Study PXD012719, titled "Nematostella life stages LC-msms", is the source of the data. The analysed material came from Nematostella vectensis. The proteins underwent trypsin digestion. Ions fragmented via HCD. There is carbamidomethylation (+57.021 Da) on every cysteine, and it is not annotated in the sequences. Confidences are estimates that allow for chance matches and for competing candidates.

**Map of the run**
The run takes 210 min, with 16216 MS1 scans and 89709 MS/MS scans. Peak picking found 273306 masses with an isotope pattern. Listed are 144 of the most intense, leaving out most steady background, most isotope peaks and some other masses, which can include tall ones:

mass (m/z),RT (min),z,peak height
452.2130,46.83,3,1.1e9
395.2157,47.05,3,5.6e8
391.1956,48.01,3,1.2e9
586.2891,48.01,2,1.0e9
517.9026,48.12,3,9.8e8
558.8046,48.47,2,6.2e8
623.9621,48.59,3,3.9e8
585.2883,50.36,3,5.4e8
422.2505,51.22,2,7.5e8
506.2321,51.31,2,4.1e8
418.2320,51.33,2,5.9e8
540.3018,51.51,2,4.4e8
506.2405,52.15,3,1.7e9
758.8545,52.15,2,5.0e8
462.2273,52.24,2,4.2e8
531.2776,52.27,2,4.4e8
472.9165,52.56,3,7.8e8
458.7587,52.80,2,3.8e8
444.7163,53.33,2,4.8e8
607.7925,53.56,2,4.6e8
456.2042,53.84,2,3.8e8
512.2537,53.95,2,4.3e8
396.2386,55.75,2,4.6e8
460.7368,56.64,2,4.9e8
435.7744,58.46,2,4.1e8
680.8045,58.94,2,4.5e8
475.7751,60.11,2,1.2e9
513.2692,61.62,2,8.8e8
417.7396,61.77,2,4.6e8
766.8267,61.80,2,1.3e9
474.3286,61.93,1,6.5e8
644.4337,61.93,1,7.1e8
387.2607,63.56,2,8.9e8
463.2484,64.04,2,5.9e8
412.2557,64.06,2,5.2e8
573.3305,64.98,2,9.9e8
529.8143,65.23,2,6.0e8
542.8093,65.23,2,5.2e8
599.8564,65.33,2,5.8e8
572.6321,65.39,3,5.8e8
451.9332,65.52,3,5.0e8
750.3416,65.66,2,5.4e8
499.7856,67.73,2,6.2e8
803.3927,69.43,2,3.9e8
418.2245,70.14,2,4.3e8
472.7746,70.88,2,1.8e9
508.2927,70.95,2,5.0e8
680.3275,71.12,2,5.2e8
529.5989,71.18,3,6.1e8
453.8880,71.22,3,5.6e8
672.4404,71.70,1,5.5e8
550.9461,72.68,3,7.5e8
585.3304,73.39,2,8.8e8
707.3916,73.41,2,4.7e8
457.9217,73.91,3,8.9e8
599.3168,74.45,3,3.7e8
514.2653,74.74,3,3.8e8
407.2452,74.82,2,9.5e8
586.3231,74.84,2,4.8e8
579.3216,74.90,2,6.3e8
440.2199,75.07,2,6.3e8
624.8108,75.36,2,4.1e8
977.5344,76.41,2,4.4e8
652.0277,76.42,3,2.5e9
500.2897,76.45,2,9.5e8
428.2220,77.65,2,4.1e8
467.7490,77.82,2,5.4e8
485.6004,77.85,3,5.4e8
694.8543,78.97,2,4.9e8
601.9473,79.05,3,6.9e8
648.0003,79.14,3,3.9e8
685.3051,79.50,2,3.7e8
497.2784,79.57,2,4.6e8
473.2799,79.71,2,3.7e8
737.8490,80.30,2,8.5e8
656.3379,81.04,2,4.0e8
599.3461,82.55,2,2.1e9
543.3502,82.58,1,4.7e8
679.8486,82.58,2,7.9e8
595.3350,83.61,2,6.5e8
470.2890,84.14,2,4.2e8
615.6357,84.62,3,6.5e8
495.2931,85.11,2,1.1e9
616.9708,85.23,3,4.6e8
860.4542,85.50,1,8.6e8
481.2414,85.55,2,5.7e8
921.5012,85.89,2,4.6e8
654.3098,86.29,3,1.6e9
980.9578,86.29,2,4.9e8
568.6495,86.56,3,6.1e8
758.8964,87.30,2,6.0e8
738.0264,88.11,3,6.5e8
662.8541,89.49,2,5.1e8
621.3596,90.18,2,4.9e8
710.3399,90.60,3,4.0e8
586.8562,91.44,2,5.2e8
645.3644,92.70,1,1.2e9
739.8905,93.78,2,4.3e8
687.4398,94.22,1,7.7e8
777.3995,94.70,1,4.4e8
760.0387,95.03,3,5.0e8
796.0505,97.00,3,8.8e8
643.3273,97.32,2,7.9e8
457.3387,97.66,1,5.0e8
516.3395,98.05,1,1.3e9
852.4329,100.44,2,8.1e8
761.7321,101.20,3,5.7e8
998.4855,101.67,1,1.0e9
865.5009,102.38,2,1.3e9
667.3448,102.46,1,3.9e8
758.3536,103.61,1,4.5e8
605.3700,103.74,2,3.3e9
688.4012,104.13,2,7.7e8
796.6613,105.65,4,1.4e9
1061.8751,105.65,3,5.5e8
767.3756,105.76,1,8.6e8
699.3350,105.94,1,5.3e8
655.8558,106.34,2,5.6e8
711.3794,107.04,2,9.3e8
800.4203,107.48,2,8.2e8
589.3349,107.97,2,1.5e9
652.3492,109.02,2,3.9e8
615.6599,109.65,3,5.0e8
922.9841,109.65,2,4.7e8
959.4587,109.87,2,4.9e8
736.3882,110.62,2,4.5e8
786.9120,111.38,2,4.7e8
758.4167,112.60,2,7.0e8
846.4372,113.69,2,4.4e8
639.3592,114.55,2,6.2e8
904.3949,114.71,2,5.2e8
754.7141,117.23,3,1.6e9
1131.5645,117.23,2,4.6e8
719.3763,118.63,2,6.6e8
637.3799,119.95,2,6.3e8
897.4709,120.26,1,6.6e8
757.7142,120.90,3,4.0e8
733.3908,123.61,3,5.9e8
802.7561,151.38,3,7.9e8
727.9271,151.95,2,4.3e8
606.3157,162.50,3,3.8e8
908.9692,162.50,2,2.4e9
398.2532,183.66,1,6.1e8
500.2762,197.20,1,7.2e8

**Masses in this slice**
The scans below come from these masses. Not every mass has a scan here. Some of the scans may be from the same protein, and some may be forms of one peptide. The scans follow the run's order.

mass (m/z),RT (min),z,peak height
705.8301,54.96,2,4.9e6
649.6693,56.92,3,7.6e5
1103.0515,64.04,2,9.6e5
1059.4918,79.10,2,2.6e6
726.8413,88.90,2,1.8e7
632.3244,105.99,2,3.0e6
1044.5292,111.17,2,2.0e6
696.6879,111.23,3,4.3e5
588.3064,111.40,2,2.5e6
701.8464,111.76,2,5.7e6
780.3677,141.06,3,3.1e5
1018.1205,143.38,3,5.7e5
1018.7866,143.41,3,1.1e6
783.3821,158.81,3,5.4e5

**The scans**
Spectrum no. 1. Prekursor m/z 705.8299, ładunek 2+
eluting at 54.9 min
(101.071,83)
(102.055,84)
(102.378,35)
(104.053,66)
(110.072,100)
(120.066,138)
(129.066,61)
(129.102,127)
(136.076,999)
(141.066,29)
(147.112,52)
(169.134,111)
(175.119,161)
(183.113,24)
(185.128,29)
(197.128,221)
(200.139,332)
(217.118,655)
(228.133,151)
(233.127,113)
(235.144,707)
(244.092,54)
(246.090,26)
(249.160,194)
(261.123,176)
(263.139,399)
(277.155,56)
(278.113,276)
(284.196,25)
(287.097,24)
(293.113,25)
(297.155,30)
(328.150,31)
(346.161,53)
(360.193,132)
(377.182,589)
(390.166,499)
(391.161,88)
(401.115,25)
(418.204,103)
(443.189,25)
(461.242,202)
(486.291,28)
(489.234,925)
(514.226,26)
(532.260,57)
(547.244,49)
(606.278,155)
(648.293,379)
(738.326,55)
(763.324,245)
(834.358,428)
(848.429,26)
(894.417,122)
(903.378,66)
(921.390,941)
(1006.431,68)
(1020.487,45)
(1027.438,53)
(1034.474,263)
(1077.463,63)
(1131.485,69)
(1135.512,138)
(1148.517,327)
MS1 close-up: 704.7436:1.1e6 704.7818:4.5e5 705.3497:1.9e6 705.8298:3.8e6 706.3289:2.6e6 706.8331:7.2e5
Interpreted peaks: 102.055 is imm E, 136.076 is imm Y, 175.119 is y1+, 200.139 is internal NL-CO, 228.133 is internal NL, 235.144 is a2+, 244.092 is internal EN, 263.139 is b2+, 278.113 is internal YN, 377.182 is b3+, 418.204 is y3+, 547.244 is y4+, 648.293 is y5+, 763.324 is y6+, 834.358 is y7+, 903.378 is y8-H2O+, 921.390 is y8+, 1034.474 is y9+, 1131.485 is y10-NH3+, 1148.517 is y10+
Best hit: VYNLSADTENER (confident)
Protein: Uncharacterized protein (NEMVEDRAFT_v1g85128, A7RKJ9)

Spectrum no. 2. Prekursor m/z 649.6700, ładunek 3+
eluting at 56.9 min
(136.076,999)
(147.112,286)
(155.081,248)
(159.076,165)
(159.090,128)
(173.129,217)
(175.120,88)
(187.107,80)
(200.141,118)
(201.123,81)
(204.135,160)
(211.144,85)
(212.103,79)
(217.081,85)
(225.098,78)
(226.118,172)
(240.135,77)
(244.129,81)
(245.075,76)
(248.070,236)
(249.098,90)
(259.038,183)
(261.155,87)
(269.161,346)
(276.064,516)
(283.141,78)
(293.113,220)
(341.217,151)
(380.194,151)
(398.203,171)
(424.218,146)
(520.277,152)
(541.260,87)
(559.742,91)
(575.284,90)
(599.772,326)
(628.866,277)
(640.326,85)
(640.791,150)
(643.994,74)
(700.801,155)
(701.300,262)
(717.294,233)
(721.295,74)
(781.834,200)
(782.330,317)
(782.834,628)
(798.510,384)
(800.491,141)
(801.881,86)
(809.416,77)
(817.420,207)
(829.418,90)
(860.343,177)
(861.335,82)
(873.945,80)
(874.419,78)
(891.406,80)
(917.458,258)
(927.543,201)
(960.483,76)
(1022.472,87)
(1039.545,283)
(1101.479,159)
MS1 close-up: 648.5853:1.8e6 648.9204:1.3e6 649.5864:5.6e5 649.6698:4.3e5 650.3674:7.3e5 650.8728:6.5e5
Interpreted peaks: 136.076 is imm Y, 147.112 is y1+, 244.129 is y2-NH3+, 261.155 is y2+, 424.218 is y3+, 520.277 is y8++, 1039.545 is y8+
Best hit: KYEEQTKPLIEYYNK at M+1 (leaning)
Protein: GTP:AMP phosphotransferase, mitochondrial (NEMVEDRAFT_v1g184404, A7S170), if the peptide is right

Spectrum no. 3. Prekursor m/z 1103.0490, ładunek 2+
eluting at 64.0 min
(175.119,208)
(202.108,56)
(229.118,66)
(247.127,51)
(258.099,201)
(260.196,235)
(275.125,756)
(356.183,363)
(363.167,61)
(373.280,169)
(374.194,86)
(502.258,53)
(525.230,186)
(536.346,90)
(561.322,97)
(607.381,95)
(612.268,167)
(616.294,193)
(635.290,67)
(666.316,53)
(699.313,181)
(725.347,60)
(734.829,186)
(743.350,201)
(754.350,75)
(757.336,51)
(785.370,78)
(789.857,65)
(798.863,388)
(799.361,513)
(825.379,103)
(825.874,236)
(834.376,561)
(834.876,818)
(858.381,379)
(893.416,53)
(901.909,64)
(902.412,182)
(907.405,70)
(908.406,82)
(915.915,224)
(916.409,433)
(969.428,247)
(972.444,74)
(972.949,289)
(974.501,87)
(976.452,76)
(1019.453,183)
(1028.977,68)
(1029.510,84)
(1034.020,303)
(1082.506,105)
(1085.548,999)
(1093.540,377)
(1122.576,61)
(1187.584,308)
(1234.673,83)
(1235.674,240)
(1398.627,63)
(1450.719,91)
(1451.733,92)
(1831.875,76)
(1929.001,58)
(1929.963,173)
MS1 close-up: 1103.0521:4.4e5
Interpreted peaks: 229.118 is internal DL, 247.127 is a2+, 260.196 is y2+, 275.125 is b2+, 356.183 is b3-H2O+, 363.167 is internal QAY, 373.280 is y3+, 374.194 is b3+, 502.258 is b4+, 536.346 is y4+, 607.381 is y5+, 616.294 is b5+, 699.313 is b12++, 734.829 is b13++, 789.857 is b14-H2O++, 798.863 is b14++, 799.361 is b14++ isotope, 825.379 is b15-H2O++, 825.874 is b15-NH3++, 834.376 is b15++, 834.876 is b15++ isotope, 907.405 is b16-NH3++, 915.915 is b16++, 916.409 is b16++ isotope, 969.428 is b8+, 972.444 is b17++, 972.949 is b17++ isotope, 1028.977 is b18++, 1082.506 is b9+, 1093.540 is prec-NH3++, 1234.673 is y11+, 1235.674 is y11+ isotope, 1450.719 is y13+, 1451.733 is y13+ isotope, 1929.001 is y17+
Best hit: HHVQNHTDLGEEAQAYILK at M+2 (leaning) / HHVQNHTDLGEEAQ(+0.98)AYILK at M+1 (doubtful)
Either deamidation, or the instrument picked a heavier isotope.
Protein: GTP:AMP phosphotransferase, mitochondrial (NEMVEDRAFT_v1g184404, A7S170)

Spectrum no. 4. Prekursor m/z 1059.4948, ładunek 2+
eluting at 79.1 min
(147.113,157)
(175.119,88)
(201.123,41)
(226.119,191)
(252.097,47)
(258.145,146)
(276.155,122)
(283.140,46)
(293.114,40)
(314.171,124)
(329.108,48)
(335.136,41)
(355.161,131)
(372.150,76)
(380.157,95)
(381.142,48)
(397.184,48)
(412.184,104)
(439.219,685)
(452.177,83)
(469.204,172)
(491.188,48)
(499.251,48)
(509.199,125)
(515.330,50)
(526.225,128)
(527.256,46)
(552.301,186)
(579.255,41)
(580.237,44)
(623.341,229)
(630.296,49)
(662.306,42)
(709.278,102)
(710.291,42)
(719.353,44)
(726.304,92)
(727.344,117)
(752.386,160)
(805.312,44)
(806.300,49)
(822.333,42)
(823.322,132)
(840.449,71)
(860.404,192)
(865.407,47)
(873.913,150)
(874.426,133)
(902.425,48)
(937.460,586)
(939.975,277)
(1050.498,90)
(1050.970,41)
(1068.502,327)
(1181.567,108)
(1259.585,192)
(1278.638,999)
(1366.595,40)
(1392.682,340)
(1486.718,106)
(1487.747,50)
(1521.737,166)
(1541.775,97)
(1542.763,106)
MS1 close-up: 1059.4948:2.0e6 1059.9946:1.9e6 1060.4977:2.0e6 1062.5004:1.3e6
Interpreted peaks: 147.113 is y1+, 226.119 is internal PQ, 258.145 is y2-H2O+, 276.155 is y2+, 283.140 is internal GPQ, 293.114 is internal YE, 314.171 is internal EAI, 355.161 is internal PQE, 372.150 is b4+, 397.184 is internal NGPQ, 412.184 is internal GPQE, 439.219 is y3+, 452.177 is b5-NH3+, 469.204 is b5+, 552.301 is y4+, 579.255 is b6-H2O+, 580.237 is b6-NH3+, 623.341 is y5+, 709.278 is b7-NH3+, 726.304 is b7+, 752.386 is y6+, 822.333 is b8-H2O+, 823.322 is b8-NH3+, 865.407 is y15-NH3++, 873.913 is y15++, 902.425 is y16++, 937.460 is y8+, 1050.498 is b10+, 1050.970 is prec-NH3++, 1068.502 is y9+, 1278.638 is y11+, 1366.595 is b13+, 1392.682 is y12+, 1521.737 is y13+
Best hit: AENGPQENPIMGQEAIYEK (confident)
Protein: NTF2 domain-containing protein (NEMVEDRAFT_v1g38704, A7RFQ7)

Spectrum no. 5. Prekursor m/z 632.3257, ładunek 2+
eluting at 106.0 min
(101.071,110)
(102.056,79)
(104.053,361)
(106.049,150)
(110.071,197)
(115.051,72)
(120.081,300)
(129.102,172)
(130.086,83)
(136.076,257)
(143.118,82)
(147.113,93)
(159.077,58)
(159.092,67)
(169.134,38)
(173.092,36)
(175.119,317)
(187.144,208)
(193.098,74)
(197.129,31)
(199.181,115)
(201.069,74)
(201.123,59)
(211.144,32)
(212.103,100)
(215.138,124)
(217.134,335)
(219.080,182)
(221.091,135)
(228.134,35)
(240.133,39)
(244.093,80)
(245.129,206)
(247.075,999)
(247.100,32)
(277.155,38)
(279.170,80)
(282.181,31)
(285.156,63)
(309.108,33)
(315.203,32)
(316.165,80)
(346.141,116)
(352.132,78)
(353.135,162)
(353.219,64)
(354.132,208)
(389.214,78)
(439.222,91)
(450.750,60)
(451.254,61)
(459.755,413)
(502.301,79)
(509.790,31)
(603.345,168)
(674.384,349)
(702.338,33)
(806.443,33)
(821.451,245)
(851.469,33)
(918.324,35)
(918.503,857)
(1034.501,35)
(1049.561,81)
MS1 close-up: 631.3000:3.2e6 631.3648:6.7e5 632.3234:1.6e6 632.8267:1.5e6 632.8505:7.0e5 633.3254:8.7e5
Interpreted peaks: 104.053 is imm M, 120.081 is imm F, 169.134 is internal VP-CO, 173.092 is internal AT, 175.119 is y1+, 187.144 is internal TI-CO, 197.129 is internal VP, 215.138 is internal TI, 217.134 is internal PF-CO, 219.080 is a2+, 245.129 is internal PF, 247.075 is b2+, 316.165 is internal PFA, 346.141 is b3+, 389.214 is y3+, 450.750 is y8-H2O++, 451.254 is y8-H2O++ isotope, 459.755 is y8++, 502.301 is y4+, 603.345 is y5+, 674.384 is y6+, 821.451 is y7+, 918.503 is y8+
Best hit: MDVPFATIVDR (confident)
Protein: GTP:AMP phosphotransferase, mitochondrial (NEMVEDRAFT_v1g184404, A7S170)

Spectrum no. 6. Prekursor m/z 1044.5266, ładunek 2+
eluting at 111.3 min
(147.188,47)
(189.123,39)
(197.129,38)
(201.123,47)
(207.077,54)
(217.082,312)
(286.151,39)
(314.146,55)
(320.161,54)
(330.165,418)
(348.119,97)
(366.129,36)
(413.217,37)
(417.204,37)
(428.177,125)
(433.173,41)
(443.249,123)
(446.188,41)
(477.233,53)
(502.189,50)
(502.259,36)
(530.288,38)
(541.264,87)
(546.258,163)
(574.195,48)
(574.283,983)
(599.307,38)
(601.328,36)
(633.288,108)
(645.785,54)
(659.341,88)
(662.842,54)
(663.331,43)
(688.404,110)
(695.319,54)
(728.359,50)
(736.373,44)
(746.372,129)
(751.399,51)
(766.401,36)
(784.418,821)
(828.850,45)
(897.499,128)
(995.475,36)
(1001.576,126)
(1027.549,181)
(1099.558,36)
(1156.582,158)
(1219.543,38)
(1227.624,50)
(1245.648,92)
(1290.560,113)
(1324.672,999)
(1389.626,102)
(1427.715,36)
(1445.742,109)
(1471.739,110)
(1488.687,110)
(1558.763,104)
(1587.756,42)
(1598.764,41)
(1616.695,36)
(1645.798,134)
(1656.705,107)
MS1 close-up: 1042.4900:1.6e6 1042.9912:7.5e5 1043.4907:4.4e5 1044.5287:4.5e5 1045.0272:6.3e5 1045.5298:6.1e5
Interpreted peaks: 201.123 is internal LS, 217.082 is b2+, 330.165 is b3+, 428.177 is internal PAGSD, 443.249 is b4+, 477.233 is y5+, 541.264 is internal PAGSDI, 574.283 is y6+, 599.307 is b6-H2O+, 662.842 is y14++, 736.373 is y15++, 746.372 is b7-H2O+, 766.401 is y8-H2O+, 784.418 is y8+, 897.499 is y9+, 1099.558 is y11+, 1156.582 is y12+, 1227.624 is y13+, 1324.672 is y14+, 1471.739 is y15+, 1558.763 is y16+, 1645.798 is y17+
Best hit: SELLSSFPAGSDIPLPGSGEK (confident)
Protein: peptidylglycine monooxygenase (NEMVEDRAFT_v1g172604, A7SNT2)

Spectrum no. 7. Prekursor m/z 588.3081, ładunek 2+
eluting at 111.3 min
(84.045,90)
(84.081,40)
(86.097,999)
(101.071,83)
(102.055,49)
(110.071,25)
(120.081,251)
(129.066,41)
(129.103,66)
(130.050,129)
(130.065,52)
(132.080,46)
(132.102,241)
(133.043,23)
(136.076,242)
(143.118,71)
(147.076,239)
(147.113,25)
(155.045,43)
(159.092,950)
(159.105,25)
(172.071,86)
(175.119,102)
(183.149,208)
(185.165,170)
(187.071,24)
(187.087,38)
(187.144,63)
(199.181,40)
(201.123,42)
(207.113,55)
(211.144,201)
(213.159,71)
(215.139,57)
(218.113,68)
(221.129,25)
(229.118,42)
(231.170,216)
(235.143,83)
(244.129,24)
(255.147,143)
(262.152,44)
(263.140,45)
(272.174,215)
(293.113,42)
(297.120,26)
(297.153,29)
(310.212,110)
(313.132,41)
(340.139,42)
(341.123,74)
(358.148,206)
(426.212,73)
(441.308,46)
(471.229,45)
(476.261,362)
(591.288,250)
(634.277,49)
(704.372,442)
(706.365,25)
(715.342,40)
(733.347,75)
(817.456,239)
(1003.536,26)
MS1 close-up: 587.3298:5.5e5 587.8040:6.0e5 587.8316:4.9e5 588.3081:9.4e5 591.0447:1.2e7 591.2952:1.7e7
Interpreted peaks: 86.097 is imm L/I, 120.081 is imm F, 155.045 is b2-NH3+, 159.092 is imm W, 172.071 is b2+, 175.119 is y1+, 201.123 is internal LD-CO, 229.118 is internal LD, 255.147 is y2-NH3+, 272.174 is y2+, 340.139 is b3-H2O+, 341.123 is b3-NH3+, 358.148 is b3+, 476.261 is y4+, 591.288 is y5+, 704.372 is y6+, 817.456 is y7+, 1003.536 is y8+
Best hit: GNWLLDGFPR at M+1 (confident)
Protein: GTP:AMP phosphotransferase, mitochondrial (NEMVEDRAFT_v1g184404, A7S170)

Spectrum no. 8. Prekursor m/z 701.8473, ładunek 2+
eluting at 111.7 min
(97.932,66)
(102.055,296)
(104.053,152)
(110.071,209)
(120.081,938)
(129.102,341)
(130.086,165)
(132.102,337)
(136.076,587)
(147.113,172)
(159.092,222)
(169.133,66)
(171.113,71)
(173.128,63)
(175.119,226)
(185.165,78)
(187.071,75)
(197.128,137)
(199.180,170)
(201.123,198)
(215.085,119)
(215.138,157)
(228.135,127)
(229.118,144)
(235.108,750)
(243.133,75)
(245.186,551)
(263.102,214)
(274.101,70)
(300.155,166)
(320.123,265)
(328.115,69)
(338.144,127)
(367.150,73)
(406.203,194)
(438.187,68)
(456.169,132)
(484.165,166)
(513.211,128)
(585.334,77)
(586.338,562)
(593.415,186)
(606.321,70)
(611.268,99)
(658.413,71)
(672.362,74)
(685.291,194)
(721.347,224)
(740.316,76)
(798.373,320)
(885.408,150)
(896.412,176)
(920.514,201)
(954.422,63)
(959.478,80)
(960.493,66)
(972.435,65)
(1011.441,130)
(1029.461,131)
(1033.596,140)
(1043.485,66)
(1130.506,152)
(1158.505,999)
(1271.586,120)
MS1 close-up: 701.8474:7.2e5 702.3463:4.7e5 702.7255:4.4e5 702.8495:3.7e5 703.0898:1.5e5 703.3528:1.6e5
Interpreted peaks: 102.055 is imm E, 110.071 is imm H, 120.081 is imm F, 132.102 is y1+, 173.128 is internal LS-CO, 187.071 is internal GE, 201.123 is internal LS, 215.138 is internal EL-CO, 229.118 is internal VE, 235.108 is a2+, 243.133 is internal EL, 245.186 is y2+, 263.102 is b2+, 274.101 is internal SGE, 300.155 is internal GEL, 320.123 is b3+, 685.291 is b6+, 798.373 is b7+, 885.408 is b8+, 954.422 is b9-H2O+, 972.435 is b9+, 1011.441 is b10-H2O+, 1029.461 is b10+, 1130.506 is a11+, 1158.505 is b11+, 1271.586 is b12+
Best hit: DFGVEHLSSGELL (confident)
Protein: GTP:AMP phosphotransferase, mitochondrial (NEMVEDRAFT_v1g184404, A7S170)

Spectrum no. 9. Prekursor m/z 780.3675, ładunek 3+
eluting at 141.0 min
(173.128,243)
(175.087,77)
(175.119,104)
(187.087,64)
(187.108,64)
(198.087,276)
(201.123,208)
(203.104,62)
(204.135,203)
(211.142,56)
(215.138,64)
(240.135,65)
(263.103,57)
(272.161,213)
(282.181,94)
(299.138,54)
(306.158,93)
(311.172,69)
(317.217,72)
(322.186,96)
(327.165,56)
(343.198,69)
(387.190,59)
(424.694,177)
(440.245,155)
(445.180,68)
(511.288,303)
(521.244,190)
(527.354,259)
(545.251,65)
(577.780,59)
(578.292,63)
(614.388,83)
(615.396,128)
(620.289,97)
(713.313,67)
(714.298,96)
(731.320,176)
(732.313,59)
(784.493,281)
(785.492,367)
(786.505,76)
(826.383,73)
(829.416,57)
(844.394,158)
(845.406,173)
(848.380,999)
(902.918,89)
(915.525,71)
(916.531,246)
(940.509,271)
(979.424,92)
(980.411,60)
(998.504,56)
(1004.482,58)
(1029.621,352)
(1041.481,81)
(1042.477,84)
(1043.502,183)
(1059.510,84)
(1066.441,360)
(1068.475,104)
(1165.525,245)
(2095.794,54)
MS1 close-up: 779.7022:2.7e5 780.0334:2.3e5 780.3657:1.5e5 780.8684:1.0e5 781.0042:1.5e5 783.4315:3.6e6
Interpreted peaks: 387.190 is y3-NH3+, 424.694 is y7++, 545.251 is b4+, 620.289 is y5+, 713.313 is b6-H2O+, 714.298 is b6-NH3+, 731.320 is b6+, 826.383 is b7-H2O+, 844.394 is b7+, 848.380 is y7+, 979.424 is y8+, 1041.481 is b9-H2O+, 1042.477 is b9-NH3+, 1066.441 is y9+, 1165.525 is y10+
Best hit: QMWVDAIQSIVSMPMTDQEK at M+2 (fairly confident)
Protein: Uncharacterized protein (NEMVEDRAFT_v1g85128, A7RKJ9)

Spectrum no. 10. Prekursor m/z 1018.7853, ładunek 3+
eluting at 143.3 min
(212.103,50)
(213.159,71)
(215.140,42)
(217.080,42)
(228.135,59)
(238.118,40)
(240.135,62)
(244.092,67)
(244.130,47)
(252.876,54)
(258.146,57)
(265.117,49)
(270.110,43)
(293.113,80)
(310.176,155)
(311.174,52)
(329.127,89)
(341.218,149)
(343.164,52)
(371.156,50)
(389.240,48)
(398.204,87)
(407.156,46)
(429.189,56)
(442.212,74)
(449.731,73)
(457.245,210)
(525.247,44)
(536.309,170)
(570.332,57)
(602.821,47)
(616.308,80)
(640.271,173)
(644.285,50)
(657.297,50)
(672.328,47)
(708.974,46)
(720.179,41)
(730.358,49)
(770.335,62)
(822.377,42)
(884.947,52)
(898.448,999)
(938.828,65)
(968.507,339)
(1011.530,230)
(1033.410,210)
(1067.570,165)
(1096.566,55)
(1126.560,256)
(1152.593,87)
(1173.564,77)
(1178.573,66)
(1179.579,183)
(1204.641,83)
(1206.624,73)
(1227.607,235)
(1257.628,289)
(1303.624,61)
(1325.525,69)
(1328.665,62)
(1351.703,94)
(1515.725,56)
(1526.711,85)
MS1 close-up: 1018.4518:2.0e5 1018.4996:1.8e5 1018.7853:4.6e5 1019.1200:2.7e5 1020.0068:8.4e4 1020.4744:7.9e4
Interpreted peaks: 310.176 is y2+, 329.127 is internal PAC, 343.164 is internal ENV, 407.156 is internal YEN, 442.212 is internal LPAC, 449.731 is y7++, 457.245 is y3+, 570.332 is y4+, 644.285 is b6+, 730.358 is y5+, 898.448 is y7+, 1011.530 is y8+, 1033.410 is b9+, 1126.560 is y9+, 1227.607 is y10+, 1325.525 is b11+, 1328.665 is y11+
Best hit: GPMPNFEEMYENVDATTDLPACIFYK at M+2 (leaning) / GPMPNFEEMYEN(+0.98)VDATTDLPACIFYK at M+1 (doubtful)
Either deamidation, or the instrument picked a heavier isotope.
Protein: Sulfotransferase (NEMVEDRAFT_v1g187335, A7S9S8)

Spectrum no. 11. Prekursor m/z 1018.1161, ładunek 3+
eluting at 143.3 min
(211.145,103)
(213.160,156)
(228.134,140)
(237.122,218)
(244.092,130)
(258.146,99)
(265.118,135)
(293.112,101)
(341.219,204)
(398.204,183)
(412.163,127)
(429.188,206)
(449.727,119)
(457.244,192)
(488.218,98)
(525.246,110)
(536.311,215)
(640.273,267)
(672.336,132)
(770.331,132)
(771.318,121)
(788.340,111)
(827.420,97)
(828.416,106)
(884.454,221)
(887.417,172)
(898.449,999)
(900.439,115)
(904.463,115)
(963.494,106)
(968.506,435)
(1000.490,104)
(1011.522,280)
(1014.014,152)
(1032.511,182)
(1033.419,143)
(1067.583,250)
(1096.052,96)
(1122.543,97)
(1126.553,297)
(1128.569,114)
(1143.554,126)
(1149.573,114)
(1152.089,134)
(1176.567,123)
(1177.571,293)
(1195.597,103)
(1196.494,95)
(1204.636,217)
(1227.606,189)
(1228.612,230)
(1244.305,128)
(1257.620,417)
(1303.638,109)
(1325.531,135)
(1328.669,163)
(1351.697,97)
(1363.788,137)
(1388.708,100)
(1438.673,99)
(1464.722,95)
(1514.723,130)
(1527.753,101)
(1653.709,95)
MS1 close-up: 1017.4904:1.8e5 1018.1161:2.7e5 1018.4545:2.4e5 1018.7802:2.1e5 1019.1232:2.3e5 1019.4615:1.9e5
Interpreted peaks: 449.727 is y7++, 457.244 is y3+, 898.449 is y7+, 1011.522 is y8+, 1033.419 is b9+, 1126.553 is y9+, 1196.494 is b10+, 1227.606 is y10+, 1228.612 is y10+ isotope, 1325.531 is b11+, 1328.669 is y11+, 1514.723 is y13+
Best hit: GPMPNFEEMYENVDATTDLPACIFYK (fairly confident)
Protein: Sulfotransferase (NEMVEDRAFT_v1g187335, A7S9S8)

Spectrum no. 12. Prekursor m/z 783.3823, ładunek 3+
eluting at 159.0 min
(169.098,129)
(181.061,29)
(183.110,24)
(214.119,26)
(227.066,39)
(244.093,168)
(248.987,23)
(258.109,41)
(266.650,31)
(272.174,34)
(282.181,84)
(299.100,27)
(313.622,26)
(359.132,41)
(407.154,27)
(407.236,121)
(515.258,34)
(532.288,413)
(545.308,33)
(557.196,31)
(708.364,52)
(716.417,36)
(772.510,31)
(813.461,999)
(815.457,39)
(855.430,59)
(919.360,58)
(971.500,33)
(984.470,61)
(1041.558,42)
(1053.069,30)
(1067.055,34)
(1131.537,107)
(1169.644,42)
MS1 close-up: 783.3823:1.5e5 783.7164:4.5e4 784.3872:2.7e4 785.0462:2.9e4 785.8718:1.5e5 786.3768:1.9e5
Interpreted peaks: 169.098 is internal PA, 258.109 is internal GAE, 266.650 is y4++, 272.174 is y2+, 282.181 is internal PAI, 359.132 is b3+, 407.236 is y7++, 515.258 is y4-NH3+, 532.288 is y4+, 557.196 is b5-H2O+, 716.417 is y6+, 813.461 is y7+, 919.360 is b8+, 1041.558 is y9+, 1169.644 is y11+
Best hit: DGWESLCAFLGAEVPAIPYPR (fairly confident)
Protein: Sulfotransferase (NEMVEDRAFT_v1g187335, A7S9S8)

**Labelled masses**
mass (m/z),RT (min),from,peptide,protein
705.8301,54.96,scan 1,VYNLSADTENER,Uncharacterized protein (A7RKJ9)
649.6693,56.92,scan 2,KYEEQTKPLIEYYNK at M+1 (uncertain),"GTP:AMP phosphotransferase, mitochondrial (A7S170), if the peptide is right"
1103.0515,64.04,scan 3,HHVQNHTDLGEEAQAYILK at M+2 (uncertain),"GTP:AMP phosphotransferase, mitochondrial (A7S170)"
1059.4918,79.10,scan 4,AENGPQENPIMGQEAIYEK,NTF2 domain-containing protein (A7RFQ7)
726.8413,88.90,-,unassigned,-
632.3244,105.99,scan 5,MDVPFATIVDR,"GTP:AMP phosphotransferase, mitochondrial (A7S170)"
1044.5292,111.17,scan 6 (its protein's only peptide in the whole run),SELLSSFPAGSDIPLPGSGEK,peptidylglycine monooxygenase (A7SNT2) (rests on one peptide)
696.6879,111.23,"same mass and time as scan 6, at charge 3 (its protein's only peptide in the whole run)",SELLSSFPAGSDIPLPGSGEK,peptidylglycine monooxygenase (A7SNT2) (rests on one peptide)
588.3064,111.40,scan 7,GNWLLDGFPR at M+1,"GTP:AMP phosphotransferase, mitochondrial (A7S170)"
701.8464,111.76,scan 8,DFGVEHLSSGELL,"GTP:AMP phosphotransferase, mitochondrial (A7S170)"
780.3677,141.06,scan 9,QMWVDAIQSIVSMPMTDQEK at M+2,Uncharacterized protein (A7RKJ9)
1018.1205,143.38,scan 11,GPMPNFEEMYENVDATTDLPACIFYK,Sulfotransferase (A7S9S8)
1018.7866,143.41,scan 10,GPMPNFEEMYENVDATTDLPACIFYK at M+2 (uncertain),Sulfotransferase (A7S9S8)
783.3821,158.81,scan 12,DGWESLCAFLGAEVPAIPYPR,Sulfotransferase (A7S9S8)

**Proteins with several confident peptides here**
- Scans 1 and 9: 2 peptides of Uncharacterized protein (NEMVEDRAFT_v1g85128, A7RKJ9). These scans cover residues 331-362 of its 367 residues.
- Scans 3, 5, 7 and 8: 4 peptides of GTP:AMP phosphotransferase, mitochondrial (NEMVEDRAFT_v1g184404, A7S170). These scans cover residues 18-30, 32-50, 72-81 and 101-111 of its 206 residues. Scan 2 may belong here too.
- Scans 10, 11 and 12: 2 peptides of Sulfotransferase (NEMVEDRAFT_v1g187335, A7S9S8). These scans cover residues 47-72 and 167-187 of its 237 residues.